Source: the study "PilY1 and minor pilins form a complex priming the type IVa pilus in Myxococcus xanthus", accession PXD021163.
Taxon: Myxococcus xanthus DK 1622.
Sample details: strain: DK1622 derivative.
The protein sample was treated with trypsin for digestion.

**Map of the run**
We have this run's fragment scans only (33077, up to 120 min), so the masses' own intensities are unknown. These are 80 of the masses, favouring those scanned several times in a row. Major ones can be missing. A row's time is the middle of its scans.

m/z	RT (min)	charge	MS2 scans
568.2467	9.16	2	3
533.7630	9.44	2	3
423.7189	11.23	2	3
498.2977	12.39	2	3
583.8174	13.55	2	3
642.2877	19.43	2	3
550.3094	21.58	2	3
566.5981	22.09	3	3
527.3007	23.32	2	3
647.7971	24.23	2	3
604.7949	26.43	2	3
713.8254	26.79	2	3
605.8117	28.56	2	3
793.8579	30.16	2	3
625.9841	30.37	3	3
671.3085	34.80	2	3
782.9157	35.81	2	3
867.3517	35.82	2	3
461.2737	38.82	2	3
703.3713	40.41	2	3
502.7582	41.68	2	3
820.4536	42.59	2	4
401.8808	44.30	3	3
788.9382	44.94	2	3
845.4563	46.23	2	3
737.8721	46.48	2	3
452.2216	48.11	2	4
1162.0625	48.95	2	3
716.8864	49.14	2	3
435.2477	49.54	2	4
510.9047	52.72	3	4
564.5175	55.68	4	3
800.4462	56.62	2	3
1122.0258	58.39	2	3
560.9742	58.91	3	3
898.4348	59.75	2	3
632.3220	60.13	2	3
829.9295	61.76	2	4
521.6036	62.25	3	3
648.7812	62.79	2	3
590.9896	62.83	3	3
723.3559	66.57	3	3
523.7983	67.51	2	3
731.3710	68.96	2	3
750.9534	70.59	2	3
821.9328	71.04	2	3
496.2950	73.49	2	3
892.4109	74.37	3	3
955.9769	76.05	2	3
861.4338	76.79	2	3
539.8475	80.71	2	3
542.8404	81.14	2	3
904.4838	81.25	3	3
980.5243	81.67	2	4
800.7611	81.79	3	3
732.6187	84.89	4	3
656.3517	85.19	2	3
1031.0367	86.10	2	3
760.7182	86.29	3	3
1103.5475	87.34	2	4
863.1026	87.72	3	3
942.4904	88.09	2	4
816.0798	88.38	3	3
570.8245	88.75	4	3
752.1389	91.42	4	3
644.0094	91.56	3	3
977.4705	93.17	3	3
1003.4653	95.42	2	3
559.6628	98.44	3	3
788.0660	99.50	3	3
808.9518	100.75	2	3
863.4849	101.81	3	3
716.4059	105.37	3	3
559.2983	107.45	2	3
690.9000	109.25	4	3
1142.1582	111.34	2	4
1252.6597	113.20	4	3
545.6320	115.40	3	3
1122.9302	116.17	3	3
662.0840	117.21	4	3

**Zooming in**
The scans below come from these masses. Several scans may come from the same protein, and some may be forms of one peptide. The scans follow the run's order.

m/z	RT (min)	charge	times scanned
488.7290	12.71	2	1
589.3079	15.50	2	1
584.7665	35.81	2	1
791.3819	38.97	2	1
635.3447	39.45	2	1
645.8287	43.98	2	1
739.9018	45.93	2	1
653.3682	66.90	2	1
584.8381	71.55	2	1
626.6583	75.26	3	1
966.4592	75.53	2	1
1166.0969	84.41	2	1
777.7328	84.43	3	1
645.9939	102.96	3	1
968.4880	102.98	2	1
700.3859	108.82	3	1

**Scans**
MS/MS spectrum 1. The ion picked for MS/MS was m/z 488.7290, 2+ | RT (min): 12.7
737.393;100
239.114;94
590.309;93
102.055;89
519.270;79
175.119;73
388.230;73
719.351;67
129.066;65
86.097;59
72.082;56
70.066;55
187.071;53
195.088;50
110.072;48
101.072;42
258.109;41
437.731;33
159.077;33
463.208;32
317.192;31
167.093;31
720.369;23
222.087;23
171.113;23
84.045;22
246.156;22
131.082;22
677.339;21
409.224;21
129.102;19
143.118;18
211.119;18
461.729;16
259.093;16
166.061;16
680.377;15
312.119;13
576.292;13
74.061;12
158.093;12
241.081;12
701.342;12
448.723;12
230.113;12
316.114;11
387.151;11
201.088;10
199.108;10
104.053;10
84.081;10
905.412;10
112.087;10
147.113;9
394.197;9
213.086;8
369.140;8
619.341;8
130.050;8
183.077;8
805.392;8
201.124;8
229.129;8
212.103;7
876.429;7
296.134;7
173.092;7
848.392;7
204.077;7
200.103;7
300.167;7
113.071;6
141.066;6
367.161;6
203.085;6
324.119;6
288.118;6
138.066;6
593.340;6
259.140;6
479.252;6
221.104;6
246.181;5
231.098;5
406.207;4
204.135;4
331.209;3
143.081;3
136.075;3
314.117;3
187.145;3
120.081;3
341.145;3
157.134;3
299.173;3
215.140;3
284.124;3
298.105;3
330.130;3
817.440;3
Rank 1: AGEEAMAAAR [0.99]
Source protein: Peptidase, M3 (Thimet oligopeptidase) family (MXAN_5836, Q1D050)
Identified fragments: y1 at 175.119, y2 at 246.156, y3 at 317.192, y4 at 388.230, y5 at 519.270, y6 at 590.309, y7 at 719.351, y8 at 848.392, y9 at 905.412, b2 at 129.066, b3 at 258.109, b4 at 387.151, y1-NH3 at 158.093, y2-NH3 at 229.129, y3-NH3 at 300.167, y7-H2O at 701.342, b4-H2O at 369.140, a2 at 101.072, a3 at 230.113, int GEE-H2O at 298.105, int EEA-H2O at 312.119, int GEE at 316.114, int EEA at 330.130, imm(E-H2O) at 84.045, imm(E) at 102.055, imm(M) at 104.053, imm(R-NH3) at 112.087
Another precursor seems to contribute: THGSAVFTR [z=2] - b2 at 239.114, b3 at 296.134, y5 at 593.340, y6 at 680.377, y7 at 737.393

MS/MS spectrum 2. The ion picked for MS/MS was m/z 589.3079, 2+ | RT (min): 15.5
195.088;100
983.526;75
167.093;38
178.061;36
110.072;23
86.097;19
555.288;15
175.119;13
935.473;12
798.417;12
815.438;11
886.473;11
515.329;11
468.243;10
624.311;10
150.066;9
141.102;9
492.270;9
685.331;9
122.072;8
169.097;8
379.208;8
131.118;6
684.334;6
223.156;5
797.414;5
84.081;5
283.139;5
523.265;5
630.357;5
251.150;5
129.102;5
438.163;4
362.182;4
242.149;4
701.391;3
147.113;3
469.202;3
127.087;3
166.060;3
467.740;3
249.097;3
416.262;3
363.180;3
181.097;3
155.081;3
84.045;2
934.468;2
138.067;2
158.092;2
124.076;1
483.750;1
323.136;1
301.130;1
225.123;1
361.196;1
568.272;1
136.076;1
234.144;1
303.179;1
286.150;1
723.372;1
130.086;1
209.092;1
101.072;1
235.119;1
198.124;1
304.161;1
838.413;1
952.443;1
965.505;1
Rank 1: GHPANADVLQR [0.99]
Source protein: Peptidase, M3 (Thimet oligopeptidase) family (MXAN_5836, Q1D050)
Identified fragments: y1 at 175.119, y2 at 303.179, y3 at 416.262, y4 at 515.329, y5 at 630.357, y6 at 701.391, y7 at 815.438, y8 at 886.473, y9 at 983.526, y9++ at 492.270, b2 at 195.088, b4 at 363.180, y1-NH3 at 158.092, y2-NH3 at 286.150, y7-NH3 at 798.417, y9-NH3++ at 483.750, a2 at 167.093, int PA-CO at 141.102, int PA at 169.097, int HP at 235.119, int LQ at 242.149, int PAN at 283.139, int PANAD at 469.202, int PANADV at 568.272, imm(Q-NH3) at 84.045, imm(L/I) at 86.097, imm(Q) at 101.072, imm(H) at 110.072

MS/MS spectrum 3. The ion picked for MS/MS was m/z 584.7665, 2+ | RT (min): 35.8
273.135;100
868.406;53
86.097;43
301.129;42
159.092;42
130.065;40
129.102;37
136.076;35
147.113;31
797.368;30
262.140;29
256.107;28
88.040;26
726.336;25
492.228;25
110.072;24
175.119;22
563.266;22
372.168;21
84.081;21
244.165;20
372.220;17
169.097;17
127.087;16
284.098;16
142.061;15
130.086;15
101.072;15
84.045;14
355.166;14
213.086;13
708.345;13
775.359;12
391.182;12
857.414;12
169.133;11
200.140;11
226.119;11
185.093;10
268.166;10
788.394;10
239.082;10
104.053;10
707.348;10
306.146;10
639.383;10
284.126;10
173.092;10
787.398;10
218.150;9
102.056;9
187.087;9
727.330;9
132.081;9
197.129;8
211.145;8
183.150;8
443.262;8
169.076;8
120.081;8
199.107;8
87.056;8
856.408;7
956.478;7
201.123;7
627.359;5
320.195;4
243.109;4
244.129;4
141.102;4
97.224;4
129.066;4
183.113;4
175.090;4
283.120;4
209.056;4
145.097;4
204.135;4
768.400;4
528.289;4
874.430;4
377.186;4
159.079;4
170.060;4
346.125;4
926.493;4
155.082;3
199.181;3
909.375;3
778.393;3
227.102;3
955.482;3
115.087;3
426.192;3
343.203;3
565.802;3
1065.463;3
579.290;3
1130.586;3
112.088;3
Rank 1: NWAAYATEDK [0.99]
Source protein: Peptidase, M3 (Thimet oligopeptidase) family (MXAN_5836, Q1D050)
Identified fragments: y1 at 147.113, y2 at 262.140, y3 at 391.182, y4 at 492.228, y5 at 563.266, y6 at 726.336, y7 at 797.368, y8 at 868.406, b2 at 301.129, b3 at 372.168, y1-H2O at 129.102, y1-NH3 at 130.086, y2-H2O at 244.129, y8-NH3++ at 426.192, b2-H2O at 283.120, a1 at 87.056, a2 at 273.135, int AAY at 306.146, int TED at 346.125, imm(E-H2O) at 84.045, imm(K-NH3) at 84.081, imm(D) at 88.040, imm(E) at 102.056, imm(Y) at 136.076, imm(W) at 159.092

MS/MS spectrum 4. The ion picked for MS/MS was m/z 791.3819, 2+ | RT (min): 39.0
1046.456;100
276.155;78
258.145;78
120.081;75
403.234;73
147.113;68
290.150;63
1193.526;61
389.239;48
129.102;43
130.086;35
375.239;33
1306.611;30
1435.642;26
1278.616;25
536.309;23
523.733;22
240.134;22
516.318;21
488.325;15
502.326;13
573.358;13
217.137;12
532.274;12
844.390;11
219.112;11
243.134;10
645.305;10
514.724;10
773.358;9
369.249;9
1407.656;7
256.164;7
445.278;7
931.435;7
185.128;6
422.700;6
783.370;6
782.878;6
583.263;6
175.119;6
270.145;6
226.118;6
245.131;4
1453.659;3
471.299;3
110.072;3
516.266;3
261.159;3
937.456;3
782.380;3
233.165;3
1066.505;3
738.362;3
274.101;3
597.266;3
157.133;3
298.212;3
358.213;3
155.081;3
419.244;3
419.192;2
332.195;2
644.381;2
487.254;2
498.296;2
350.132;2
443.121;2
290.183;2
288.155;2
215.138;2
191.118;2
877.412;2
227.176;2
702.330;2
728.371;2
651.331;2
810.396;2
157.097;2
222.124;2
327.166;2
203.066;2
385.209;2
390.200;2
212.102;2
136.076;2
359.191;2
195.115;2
Rank 1: MIRDEGAASDFIEK [0.99]
Source protein: Peptidase, M3 (Thimet oligopeptidase) family (MXAN_5836, Q1D050)
Identified fragments: y1 at 147.113, y2 at 276.155, y3 at 389.239, y4 at 536.309, y5 at 651.331, y6 at 738.362, y9 at 937.456, y10 at 1066.505, b2 at 245.131, b4 at 516.266, b5 at 645.305, b6 at 702.330, b7 at 773.358, b8 at 844.390, b8++ at 422.700, b9 at 931.435, b10 at 1046.456, b10++ at 523.733, b11 at 1193.526, b11++ at 597.266, b12 at 1306.611, b13 at 1435.642, y1-H2O at 129.102, y1-NH3 at 130.086, y2-H2O at 258.145, b10-H2O++ at 514.724, a2 at 217.137, a12 at 1278.616, a13 at 1407.656, precursor-H2O++ at 782.380, precursor-NH3++ at 782.878, int SD at 203.066, int IE-CO at 215.138, int FI-CO at 233.165, int IE at 243.134, int FI at 261.159, int ASD at 274.101, int SDF at 350.132, int FIE at 390.200, imm(F) at 120.081

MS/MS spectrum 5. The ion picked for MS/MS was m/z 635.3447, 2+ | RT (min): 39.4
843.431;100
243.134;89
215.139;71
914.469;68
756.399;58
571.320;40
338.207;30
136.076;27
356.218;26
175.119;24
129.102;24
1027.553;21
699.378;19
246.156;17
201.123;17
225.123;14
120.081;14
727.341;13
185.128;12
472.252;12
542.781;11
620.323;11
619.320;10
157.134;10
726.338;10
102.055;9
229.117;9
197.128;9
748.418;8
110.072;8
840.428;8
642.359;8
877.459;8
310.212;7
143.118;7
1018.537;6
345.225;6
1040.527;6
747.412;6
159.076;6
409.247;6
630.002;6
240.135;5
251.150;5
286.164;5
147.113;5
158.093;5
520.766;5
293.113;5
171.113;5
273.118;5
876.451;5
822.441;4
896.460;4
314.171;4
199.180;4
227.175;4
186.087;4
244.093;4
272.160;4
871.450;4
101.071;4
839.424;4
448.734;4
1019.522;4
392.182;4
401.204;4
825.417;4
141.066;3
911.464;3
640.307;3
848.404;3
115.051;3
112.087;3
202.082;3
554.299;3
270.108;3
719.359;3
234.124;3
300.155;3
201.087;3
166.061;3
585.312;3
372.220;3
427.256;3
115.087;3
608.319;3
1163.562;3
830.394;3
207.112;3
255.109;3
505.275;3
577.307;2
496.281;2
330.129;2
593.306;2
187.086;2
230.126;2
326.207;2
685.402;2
Rank 1: ELLASGGAPEVAR [0.99]
Source protein: Glucokinase (glcK, Q1CYA3)
Identified fragments: y1 at 175.119, y2 at 246.156, y3 at 345.225, y5 at 571.320, y6 at 642.359, y8 at 756.399, y9 at 843.431, y10 at 914.469, y11 at 1027.553, b2 at 243.134, b3 at 356.218, b4 at 427.256, y1-NH3 at 158.093, y5-NH3 at 554.299, y9-H2O at 825.417, y10-H2O at 896.460, y10-H2O++ at 448.734, y11-H2O++ at 505.275, b2-H2O at 225.123, b3-H2O at 338.207, b4-H2O at 409.247, b5-H2O at 496.281, a1 at 102.055, a2 at 215.139, int GG at 115.051, int AS-H2O at 141.066, int VA-CO at 143.118, int LA-CO at 157.134, int AS at 159.076, int VA at 171.113, int LA at 185.128, int GGA at 186.087, int LL-CO at 199.180, int SGG at 202.082, int LL at 227.175, int LAS at 272.160, int ASGG at 273.118, int EVA at 300.155, imm(R-NH3) at 112.087
Another precursor seems to contribute: DLYEKFPEAR [z=2] - b2 at 229.117, b3 at 392.182, y4 at 472.252, y5 at 619.320, y6 at 747.412, y7 at 876.451

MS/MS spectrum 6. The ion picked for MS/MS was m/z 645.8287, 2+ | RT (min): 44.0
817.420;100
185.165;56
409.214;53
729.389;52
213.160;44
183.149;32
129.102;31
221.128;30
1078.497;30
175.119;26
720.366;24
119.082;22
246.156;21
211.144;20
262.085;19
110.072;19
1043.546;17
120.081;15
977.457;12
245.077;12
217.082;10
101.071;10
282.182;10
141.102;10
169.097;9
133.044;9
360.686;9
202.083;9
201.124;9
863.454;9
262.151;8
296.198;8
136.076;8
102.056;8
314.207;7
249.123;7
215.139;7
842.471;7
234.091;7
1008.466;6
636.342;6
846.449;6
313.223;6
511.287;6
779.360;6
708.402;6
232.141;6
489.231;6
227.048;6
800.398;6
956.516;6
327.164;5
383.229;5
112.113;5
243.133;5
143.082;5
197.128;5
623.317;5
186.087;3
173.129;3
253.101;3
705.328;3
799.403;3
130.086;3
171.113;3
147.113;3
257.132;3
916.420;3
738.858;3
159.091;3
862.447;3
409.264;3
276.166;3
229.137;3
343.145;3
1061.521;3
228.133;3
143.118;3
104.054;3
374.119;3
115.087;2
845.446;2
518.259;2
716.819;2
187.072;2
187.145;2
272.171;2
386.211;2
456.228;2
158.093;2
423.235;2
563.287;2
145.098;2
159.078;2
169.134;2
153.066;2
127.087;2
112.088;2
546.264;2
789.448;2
Rank 1: LVTC(+57.02)PPAEFTR [0.99]
Source protein: Peptidase, M3 (Thimet oligopeptidase) family (MXAN_5836, Q1D050)
Identified fragments: y1 at 175.119, y2 at 276.166, y3 at 423.235, y5 at 623.317, y6 at 720.366, y6++ at 360.686, y7 at 817.420, y7++ at 409.214, y8 at 977.457, y8++ at 489.231, y9 at 1078.497, b2 at 213.160, b3 at 314.207, y1-NH3 at 158.093, y7-H2O at 799.403, y7-NH3 at 800.398, b3-H2O at 296.198, b4-H2O at 456.228, a2 at 185.165, int PA-CO at 141.102, int PA at 169.097, int VT-CO at 173.129, int VT at 201.124, int TC(+57.02)-CO at 234.091, int TC(+57.02) at 262.085, imm(E) at 102.056, imm(R-NH3) at 112.088, imm(F) at 120.081, imm(C(cam)) at 133.044
Another precursor seems to contribute: TFSNLPETQVR [z=2] - b2 at 249.123, y6 at 729.389, y7 at 842.471, y8 at 956.516, y9 at 1043.546

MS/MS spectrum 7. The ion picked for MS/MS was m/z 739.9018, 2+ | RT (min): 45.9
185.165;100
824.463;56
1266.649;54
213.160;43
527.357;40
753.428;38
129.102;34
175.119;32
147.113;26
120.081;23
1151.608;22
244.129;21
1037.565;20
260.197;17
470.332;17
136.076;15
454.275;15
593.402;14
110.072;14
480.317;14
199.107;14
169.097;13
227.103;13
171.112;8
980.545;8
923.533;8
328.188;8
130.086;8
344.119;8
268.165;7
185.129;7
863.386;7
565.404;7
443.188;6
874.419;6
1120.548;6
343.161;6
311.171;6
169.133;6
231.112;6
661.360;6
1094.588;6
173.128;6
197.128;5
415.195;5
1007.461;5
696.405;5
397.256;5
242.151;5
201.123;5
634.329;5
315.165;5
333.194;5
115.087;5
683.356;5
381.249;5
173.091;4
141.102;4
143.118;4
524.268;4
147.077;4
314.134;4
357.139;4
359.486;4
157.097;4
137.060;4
Rank 1: LVDGGGGVAGELGHIK [0.99]
Source protein: Glucokinase (glcK, Q1CYA3)
Identified fragments: y1 at 147.113, y2 at 260.197, y3 at 397.256, y4 at 454.275, y6 at 696.405, y7 at 753.428, y8 at 824.463, y9 at 923.533, y10 at 980.545, y11 at 1037.565, y12 at 1094.588, y13 at 1151.608, y14 at 1266.649, y15++ at 683.356, b2 at 213.160, b3 at 328.188, y1-H2O at 129.102, y1-NH3 at 130.086, a2 at 185.165, int VA-CO at 143.118, int GV at 157.097, int VA at 171.112, imm(H) at 110.072

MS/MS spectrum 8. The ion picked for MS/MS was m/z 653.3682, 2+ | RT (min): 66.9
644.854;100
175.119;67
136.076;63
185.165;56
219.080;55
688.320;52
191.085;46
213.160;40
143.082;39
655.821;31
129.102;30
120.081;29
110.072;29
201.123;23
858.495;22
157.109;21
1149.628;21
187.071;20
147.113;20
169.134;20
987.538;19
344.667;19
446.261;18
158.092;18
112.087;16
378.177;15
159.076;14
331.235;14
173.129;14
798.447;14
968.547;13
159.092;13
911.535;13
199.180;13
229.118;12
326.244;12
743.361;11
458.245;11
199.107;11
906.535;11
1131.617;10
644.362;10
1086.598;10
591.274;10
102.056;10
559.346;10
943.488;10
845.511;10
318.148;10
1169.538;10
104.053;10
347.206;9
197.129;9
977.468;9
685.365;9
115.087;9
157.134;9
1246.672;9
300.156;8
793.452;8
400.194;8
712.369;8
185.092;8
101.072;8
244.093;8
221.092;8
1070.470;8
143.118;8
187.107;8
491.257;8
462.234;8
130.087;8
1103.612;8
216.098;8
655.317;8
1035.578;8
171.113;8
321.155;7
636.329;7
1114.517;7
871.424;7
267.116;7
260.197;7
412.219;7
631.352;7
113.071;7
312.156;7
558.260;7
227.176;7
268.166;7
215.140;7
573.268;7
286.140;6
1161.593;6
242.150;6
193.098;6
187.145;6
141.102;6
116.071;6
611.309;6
Rank 1: RNELATLLGYR [0.99]
Source protein: Peptidase, M3 (Thimet oligopeptidase) family (MXAN_5836, Q1D050)
Identified fragments: y1 at 175.119, y7 at 793.452, y8 at 906.535, y9 at 1035.578, y10 at 1149.628, b3 at 400.194, b6 at 685.365, b7 at 798.447, b8 at 911.535, b9 at 968.547, b10 at 1131.617, y1-H2O at 157.109, y1-NH3 at 158.092, y2-NH3 at 321.155, y3-NH3 at 378.177, y4-NH3 at 491.257, precursor-H2O++ at 644.362, precursor-NH3++ at 644.854, imm(E) at 102.056, imm(R-NH3) at 112.087, imm(Y) at 136.076
Another precursor seems to contribute: GELQFDHWGVVPEDTAR [z=3] - b2 at 187.071, b3 at 300.156, y3 at 347.206, y4 at 462.234, y5 at 591.274, y9 at 943.488, b9 at 1070.470, b10 at 1169.538

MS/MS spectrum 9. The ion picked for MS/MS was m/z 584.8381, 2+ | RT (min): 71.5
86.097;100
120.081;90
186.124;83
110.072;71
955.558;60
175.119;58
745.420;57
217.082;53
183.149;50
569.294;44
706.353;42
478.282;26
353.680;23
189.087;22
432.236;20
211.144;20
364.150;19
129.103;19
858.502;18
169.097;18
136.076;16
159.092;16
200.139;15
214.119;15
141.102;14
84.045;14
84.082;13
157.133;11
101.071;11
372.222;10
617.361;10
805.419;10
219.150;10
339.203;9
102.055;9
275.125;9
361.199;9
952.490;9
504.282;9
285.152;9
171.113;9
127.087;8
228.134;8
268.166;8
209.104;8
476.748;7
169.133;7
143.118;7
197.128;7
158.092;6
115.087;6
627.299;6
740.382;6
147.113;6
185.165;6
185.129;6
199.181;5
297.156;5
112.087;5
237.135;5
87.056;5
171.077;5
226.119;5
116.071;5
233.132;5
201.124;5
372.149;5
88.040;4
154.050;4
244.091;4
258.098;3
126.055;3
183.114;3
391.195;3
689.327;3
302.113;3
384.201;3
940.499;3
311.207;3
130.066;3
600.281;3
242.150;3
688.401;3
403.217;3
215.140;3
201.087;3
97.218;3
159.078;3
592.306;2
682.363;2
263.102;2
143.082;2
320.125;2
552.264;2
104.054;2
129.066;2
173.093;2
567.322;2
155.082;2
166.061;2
Rank 1: NVPLGALLTDR [0.99]
Source protein: Glucokinase (glcK, Q1CYA3)
Identified fragments: y1 at 175.119, y3 at 391.195, y4 at 504.282, y5 at 617.361, y6 at 688.401, y7 at 745.420, y8 at 858.502, y9 at 955.558, y9++ at 478.282, b2 at 214.119, y1-NH3 at 158.092, a1 at 87.056, a2 at 186.124, int LGA at 242.150, int PLG at 268.166, int PLGA at 339.203, imm(L/I) at 86.097, imm(D) at 88.040, imm(R-NH3) at 112.087

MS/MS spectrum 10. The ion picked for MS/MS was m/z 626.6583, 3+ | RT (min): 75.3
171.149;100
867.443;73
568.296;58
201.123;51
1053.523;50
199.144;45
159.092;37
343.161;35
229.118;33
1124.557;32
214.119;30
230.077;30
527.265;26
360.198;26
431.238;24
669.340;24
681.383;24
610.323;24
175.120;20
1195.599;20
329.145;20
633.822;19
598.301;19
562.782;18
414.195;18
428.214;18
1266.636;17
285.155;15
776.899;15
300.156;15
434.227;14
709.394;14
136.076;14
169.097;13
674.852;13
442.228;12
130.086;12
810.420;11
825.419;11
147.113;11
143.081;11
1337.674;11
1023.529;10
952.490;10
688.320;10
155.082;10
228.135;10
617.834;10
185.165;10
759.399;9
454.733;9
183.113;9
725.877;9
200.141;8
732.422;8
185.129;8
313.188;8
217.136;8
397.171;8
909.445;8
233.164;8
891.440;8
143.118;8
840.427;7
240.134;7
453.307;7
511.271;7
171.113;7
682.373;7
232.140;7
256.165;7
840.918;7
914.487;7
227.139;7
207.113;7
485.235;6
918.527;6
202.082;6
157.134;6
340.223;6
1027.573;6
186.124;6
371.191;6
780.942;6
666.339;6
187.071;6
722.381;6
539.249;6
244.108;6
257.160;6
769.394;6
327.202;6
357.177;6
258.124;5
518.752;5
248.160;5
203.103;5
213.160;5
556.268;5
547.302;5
Rank 1: VVNDLAAAAWGELHAGAGR [0.99]
Source protein: Glucokinase (glcK, Q1CYA3)
Identified fragments: y1 at 175.120, y2 at 232.140, y4 at 360.198, y5 at 431.238, y6 at 568.296, y7 at 681.383, y8 at 810.420, y9 at 867.443, y9++ at 434.227, y10 at 1053.523, y10++ at 527.265, y11 at 1124.557, y11++ at 562.782, y12 at 1195.599, y12++ at 598.301, y13 at 1266.636, y13++ at 633.822, y14 at 1337.674, y14++ at 669.340, y15++ at 725.877, y17++ at 840.427, b2 at 199.144, b3 at 313.188, b4 at 428.214, y10-NH3++ at 518.752, b7-NH3 at 666.339, a2 at 171.149, int AA at 143.081, int LA-CO at 157.134, int LA at 185.129, int VN-CO at 186.124, int GE at 187.071, int ND-CO at 202.082, int VN at 214.119, int ND at 230.077, int WG at 244.108, int LAA at 256.165, int AW at 258.124, int AAAA at 285.155, int LAAA at 327.202, int VND at 329.145, int NDL at 343.161, int DLAA at 371.191, int NDLA at 414.195, int VNDL at 442.228, imm(W) at 159.092
Another precursor seems to contribute: DLAGWVGGTFTK [z=2] - y1 at 147.113, b2 at 229.118, y2 at 248.160, b3 at 300.156, b4 at 357.177, y6 at 610.323, y9 at 952.490, y10 at 1023.529

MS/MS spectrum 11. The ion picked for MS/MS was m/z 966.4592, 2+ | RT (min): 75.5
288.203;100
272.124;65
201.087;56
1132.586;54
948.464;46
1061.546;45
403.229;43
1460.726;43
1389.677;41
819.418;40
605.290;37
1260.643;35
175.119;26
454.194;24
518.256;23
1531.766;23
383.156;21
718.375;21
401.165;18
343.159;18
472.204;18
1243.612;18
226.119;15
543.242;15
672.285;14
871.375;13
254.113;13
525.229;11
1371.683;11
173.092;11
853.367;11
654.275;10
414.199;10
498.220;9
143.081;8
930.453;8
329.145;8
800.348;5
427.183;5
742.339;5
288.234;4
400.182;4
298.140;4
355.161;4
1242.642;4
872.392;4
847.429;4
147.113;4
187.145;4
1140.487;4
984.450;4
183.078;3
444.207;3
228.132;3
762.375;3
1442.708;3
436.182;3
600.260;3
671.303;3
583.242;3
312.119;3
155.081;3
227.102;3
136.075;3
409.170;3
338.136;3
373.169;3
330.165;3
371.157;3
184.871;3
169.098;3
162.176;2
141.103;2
Rank 1: EAAEAAEQALETLSN(+0.98)DIR [0.99]
Source protein: Peptidase, M3 (Thimet oligopeptidase) family (MXAN_5836, Q1D050)
Identified fragments: y1 at 175.119, y2 at 288.203, y3 at 403.229, y4 at 518.256, y5 at 605.290, y6 at 718.375, y7 at 819.418, y8 at 948.464, y9 at 1061.546, y10 at 1132.586, y11 at 1260.643, y12 at 1389.677, y13 at 1460.726, y14 at 1531.766, b2 at 201.087, b3 at 272.124, b4 at 401.165, b5 at 472.204, b6 at 543.242, b7 at 672.285, b8 at 800.348, b9 at 871.375, b10 at 984.450, y8-H2O at 930.453, y11-H2O at 1242.642, y11-NH3 at 1243.612, y12-H2O at 1371.683, y13-H2O at 1442.708, b2-H2O at 183.078, b3-H2O at 254.113, b4-H2O at 383.156, b5-H2O at 454.194, b6-H2O at 525.229, b7-H2O at 654.275, b9-H2O at 853.367, a2 at 173.092, a4 at 373.169, a5 at 444.207, int AA at 143.081, int AEQ at 329.145, int AAEA at 343.159, int AAEQ at 400.182

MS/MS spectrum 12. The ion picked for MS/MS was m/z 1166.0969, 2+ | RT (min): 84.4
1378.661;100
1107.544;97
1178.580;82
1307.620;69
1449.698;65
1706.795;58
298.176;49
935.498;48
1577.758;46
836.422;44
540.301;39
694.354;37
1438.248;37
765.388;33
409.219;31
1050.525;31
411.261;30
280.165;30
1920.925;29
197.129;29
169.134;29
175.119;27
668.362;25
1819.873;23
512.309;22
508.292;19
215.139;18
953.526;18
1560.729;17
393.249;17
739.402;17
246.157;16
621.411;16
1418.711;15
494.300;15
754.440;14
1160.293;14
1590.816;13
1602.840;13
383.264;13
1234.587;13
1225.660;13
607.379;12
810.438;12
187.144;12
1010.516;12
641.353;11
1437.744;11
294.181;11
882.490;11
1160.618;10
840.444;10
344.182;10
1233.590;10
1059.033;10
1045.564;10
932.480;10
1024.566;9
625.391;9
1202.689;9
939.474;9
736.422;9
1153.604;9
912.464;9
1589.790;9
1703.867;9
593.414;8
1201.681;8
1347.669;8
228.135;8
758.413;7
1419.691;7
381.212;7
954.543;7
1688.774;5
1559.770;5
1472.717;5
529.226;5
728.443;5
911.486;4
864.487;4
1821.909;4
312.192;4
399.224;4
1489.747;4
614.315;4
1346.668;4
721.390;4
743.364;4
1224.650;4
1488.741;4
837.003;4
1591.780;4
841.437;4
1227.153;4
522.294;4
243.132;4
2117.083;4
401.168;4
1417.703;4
Rank 1: ITPVTLEQAAEAGDVAAGEVYAR [0.99]
Source protein: Glucokinase (glcK, Q1CYA3)
Identified fragments: y1 at 175.119, y2 at 246.157, y3 at 409.219, y4 at 508.292, y6 at 694.354, y7 at 765.388, y8 at 836.422, y9 at 935.498, y10 at 1050.525, y11 at 1107.544, y12 at 1178.580, y13 at 1307.620, y14 at 1378.661, y15 at 1449.698, y16 at 1577.758, y17 at 1706.795, y18 at 1819.873, y19 at 1920.925, y20++ at 1010.516, y21++ at 1059.033, b2 at 215.139, b3 at 312.192, b4 at 411.261, b5 at 512.309, b6 at 625.391, b7 at 754.440, b8 at 882.490, b9 at 953.526, b10 at 1024.566, b11 at 1153.604, b12 at 1224.650, y16-NH3 at 1560.729, y17-H2O at 1688.774, b2-H2O at 197.129, b3-H2O at 294.181, b4-H2O at 393.249, b5-H2O at 494.300, b6-H2O at 607.379, b7-H2O at 736.422, b8-H2O at 864.487, a2 at 187.144, a4 at 383.264, int LE at 243.132, int TPV-H2O at 280.165, int TPV at 298.176, int TLE at 344.182, int TPVT at 399.224, int PVTLE at 540.301, int PVTLEQ at 668.362

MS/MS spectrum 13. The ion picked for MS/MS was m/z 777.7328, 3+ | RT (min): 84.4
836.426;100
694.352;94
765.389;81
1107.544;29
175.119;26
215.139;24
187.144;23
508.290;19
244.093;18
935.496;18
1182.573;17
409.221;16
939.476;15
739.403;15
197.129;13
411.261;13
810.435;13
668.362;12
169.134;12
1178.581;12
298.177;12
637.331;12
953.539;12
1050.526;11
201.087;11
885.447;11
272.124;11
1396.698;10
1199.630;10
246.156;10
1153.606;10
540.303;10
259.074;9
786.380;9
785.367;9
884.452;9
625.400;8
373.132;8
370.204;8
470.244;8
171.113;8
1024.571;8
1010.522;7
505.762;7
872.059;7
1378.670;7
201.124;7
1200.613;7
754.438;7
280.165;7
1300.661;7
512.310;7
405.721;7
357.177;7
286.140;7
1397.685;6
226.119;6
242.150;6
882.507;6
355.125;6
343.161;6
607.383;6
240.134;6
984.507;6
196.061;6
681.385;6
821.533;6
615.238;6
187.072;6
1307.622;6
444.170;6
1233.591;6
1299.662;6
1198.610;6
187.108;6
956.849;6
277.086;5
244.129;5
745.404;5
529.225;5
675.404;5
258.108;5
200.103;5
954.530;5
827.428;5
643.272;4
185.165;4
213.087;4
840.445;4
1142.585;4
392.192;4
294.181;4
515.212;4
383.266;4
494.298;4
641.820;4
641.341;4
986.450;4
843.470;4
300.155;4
Same neutral mass as scan 12, in a different charge state and at about the same time. Shared peaks include scan 12's y7, y8, y9, y10, y11, y12, y13 and y14.
Rank 1: ITPVTLEQAAEAGDVAAGEVYAR [0.99]
Source protein: Glucokinase (glcK, Q1CYA3)
Identified fragments: y1 at 175.119, y2 at 246.156, y3 at 409.221, y4 at 508.290, y5 at 637.331, y6 at 694.352, y7 at 765.389, y8 at 836.426, y9 at 935.496, y10 at 1050.526, y11 at 1107.544, y12 at 1178.581, y13 at 1307.622, y14 at 1378.670, b2 at 215.139, b4 at 411.261, b5 at 512.310, b6 at 625.400, b7 at 754.438, b9 at 953.539, b10 at 1024.571, b11 at 1153.606, b14 at 1396.698, y3-NH3 at 392.192, b2-H2O at 197.129, b3-H2O at 294.181, b5-H2O at 494.298, b6-H2O at 607.383, a2 at 187.144, a4 at 383.266, int VA at 171.113, int GE at 187.072, int QA at 200.103, int AE at 201.087, int VT at 201.124, int VAA at 242.150, int AGD at 244.093, int EQ at 258.108, int AAE at 272.124, int TPV-H2O at 280.165, int DVA at 286.140, int TPV at 298.177, int AAEA at 343.161, int DVAA at 357.177, int PVTLE at 540.303, int PVTLEQ at 668.362

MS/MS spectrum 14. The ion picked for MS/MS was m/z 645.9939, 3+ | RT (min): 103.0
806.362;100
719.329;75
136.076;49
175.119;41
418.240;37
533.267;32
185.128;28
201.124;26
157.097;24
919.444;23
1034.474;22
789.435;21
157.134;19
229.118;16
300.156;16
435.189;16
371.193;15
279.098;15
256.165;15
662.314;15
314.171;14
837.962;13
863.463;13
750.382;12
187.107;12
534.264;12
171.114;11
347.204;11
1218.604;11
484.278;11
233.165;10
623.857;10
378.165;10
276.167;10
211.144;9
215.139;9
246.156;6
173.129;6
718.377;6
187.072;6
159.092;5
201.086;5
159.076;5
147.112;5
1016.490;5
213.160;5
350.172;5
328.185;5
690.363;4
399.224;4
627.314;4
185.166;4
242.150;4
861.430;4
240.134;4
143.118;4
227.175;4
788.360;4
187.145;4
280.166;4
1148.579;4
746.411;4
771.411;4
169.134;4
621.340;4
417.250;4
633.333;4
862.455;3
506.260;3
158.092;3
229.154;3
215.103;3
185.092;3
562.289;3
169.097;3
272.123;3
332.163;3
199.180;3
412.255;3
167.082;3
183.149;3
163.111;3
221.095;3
Rank 1: GVYDVLAALDLSGEDAATR [0.99]
Source protein: Peptidase, M3 (Thimet oligopeptidase) family (MXAN_5836, Q1D050)
Identified fragments: y1 at 175.119, y2 at 276.167, y3 at 347.204, y4 at 418.240, y5 at 533.267, y6 at 662.314, y7 at 719.329, y8 at 806.362, y9 at 919.444, y10 at 1034.474, y12 at 1218.604, b2 at 157.097, b4 at 435.189, b7 at 718.377, y1-NH3 at 158.092, y8-H2O at 788.360, b8-H2O at 771.411, int LA-CO at 157.134, int GE-CO at 159.076, int LS-CO at 173.129, int LA at 185.128, int VL-CO at 185.166, int GE at 187.072, int DV-CO at 187.107, int LS at 201.124, int VL at 213.160, int DV at 215.103, int LD at 229.118, int LAA at 256.165, int YD at 279.098, int ALD at 300.156, int DVL at 328.185, int AALD at 371.193, int VYD at 378.165, int DVLA at 399.224, imm(Y) at 136.076

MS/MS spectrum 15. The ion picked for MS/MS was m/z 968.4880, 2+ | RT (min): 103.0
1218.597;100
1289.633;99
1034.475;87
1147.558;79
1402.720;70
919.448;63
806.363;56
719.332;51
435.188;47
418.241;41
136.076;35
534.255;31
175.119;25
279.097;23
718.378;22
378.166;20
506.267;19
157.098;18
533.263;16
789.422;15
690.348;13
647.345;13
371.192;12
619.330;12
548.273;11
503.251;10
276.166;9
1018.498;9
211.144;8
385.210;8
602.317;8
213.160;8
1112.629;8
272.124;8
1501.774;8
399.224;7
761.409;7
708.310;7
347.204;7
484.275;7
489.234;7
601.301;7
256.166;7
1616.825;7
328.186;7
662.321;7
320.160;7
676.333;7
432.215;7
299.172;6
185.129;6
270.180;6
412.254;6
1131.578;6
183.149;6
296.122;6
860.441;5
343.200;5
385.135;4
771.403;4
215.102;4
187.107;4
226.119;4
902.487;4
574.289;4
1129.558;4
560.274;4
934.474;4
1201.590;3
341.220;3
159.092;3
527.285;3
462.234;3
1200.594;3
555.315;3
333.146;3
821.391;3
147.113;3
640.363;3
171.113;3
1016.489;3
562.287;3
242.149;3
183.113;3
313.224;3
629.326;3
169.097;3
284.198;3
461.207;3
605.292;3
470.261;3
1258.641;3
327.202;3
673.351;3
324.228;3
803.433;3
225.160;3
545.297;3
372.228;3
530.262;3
Same neutral mass as scan 14, at another charge and at about the same time. Shared peaks include scan 14's y3, y4, y5, y7, y8, y9, y10 and y12.
Rank 1: GVYDVLAALDLSGEDAATR [0.99]
Source protein: Peptidase, M3 (Thimet oligopeptidase) family (MXAN_5836, Q1D050)
Identified fragments: y1 at 175.119, y2 at 276.166, y3 at 347.204, y4 at 418.241, y5 at 533.263, y7 at 719.332, y8 at 806.363, y9 at 919.448, y10 at 1034.475, y11 at 1147.558, y11++ at 574.289, y12 at 1218.597, y13 at 1289.633, y14 at 1402.720, y15 at 1501.774, y16 at 1616.825, b2 at 157.098, b3 at 320.160, b4 at 435.188, b5 at 534.255, b6 at 647.345, b7 at 718.378, b8 at 789.422, y11-H2O at 1129.558, y12-H2O at 1200.594, b6-H2O at 629.326, b8-H2O at 771.403, int LA at 185.129, int DV-CO at 187.107, int VL at 213.160, int DV at 215.102, int LAA at 256.166, int YD at 279.097, int VLA at 284.198, int DVL at 328.186, int AALD at 371.192, int VYD at 378.166, int DVLA at 399.224, imm(Y) at 136.076, y12-H2O isotope at 1201.590

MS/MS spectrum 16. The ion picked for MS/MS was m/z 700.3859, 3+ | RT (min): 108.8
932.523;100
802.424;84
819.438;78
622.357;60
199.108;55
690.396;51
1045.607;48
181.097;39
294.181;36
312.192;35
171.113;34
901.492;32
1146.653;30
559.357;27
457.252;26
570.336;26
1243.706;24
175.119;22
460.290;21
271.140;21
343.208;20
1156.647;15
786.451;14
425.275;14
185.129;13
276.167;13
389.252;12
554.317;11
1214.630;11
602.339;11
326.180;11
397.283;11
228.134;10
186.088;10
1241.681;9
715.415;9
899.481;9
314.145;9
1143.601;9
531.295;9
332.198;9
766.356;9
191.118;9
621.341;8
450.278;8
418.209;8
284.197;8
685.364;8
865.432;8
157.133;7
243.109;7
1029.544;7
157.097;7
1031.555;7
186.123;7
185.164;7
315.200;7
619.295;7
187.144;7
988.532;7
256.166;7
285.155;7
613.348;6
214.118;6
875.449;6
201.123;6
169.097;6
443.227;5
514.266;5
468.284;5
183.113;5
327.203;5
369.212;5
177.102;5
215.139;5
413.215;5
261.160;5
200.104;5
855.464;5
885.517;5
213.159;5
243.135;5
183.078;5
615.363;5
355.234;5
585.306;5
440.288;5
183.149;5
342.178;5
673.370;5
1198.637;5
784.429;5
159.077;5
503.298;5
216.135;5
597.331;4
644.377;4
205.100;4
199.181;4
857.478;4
Rank 1: AAQFLALAVANQVTMLNPAR [0.99]
Source protein: Glucokinase (glcK, Q1CYA3)
Identified fragments: y1 at 175.119, y3 at 343.208, y4 at 457.252, y5 at 570.336, y7 at 802.424, y8 at 901.492, y9 at 1029.544, y10 at 1143.601, y11 at 1214.630, b3 at 271.140, b4 at 418.209, b5 at 531.295, b7 at 715.415, b8 at 786.451, b9 at 885.517, y3-NH3 at 326.180, b5-NH3 at 514.266, b6-NH3 at 585.306, a5 at 503.298, int ALA at 256.166, int LAV at 284.197, int VAN at 285.155, int ANQ at 314.145, int FLA at 332.198, int NQV at 342.178, int ALAV at 355.234, int VANQ at 413.215, int NQVT at 443.227

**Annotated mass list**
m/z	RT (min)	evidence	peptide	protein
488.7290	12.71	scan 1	AGEEAMAAAR	Peptidase, M3 (Thimet oligopeptidase) family (Q1D050)
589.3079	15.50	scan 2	GHPANADVLQR	Peptidase, M3 (Thimet oligopeptidase) family (Q1D050)
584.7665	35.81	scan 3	NWAAYATEDK	Peptidase, M3 (Thimet oligopeptidase) family (Q1D050)
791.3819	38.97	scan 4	MIRDEGAASDFIEK	Peptidase, M3 (Thimet oligopeptidase) family (Q1D050)
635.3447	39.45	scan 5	ELLASGGAPEVAR	glcK
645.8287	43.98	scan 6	LVTC(+57.02)PPAEFTR	Peptidase, M3 (Thimet oligopeptidase) family (Q1D050)
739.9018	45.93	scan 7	LVDGGGGVAGELGHIK	glcK
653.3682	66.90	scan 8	RNELATLLGYR	Peptidase, M3 (Thimet oligopeptidase) family (Q1D050)
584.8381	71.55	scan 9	NVPLGALLTDR	glcK
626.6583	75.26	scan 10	VVNDLAAAAWGELHAGAGR	glcK
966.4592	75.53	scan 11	EAAEAAEQALETLSN(+0.98)DIR	Peptidase, M3 (Thimet oligopeptidase) family (Q1D050)
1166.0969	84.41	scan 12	ITPVTLEQAAEAGDVAAGEVYAR	glcK
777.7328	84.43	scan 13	ITPVTLEQAAEAGDVAAGEVYAR	glcK
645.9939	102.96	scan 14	GVYDVLAALDLSGEDAATR	Peptidase, M3 (Thimet oligopeptidase) family (Q1D050)
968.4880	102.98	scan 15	GVYDVLAALDLSGEDAATR	Peptidase, M3 (Thimet oligopeptidase) family (Q1D050)
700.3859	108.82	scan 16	AAQFLALAVANQVTMLNPAR	glcK

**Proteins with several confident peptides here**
- Scans 1, 2, 3, 4, 6, 8, 11, 14 and 15: 8 peptides of Peptidase, M3 (Thimet oligopeptidase) family (MXAN_5836, Q1D050). These scans cover residues 49-69, 119-136, 140-158, 267-277 and 282-316 of its 687 residues.
- Scans 5, 7, 9, 10, 12, 13 and 16: 6 peptides of Glucokinase (glcK, Q1CYA3). These scans cover residues 87-97, 104-122, 146-161, 192-204 and 213-255 of its 310 residues.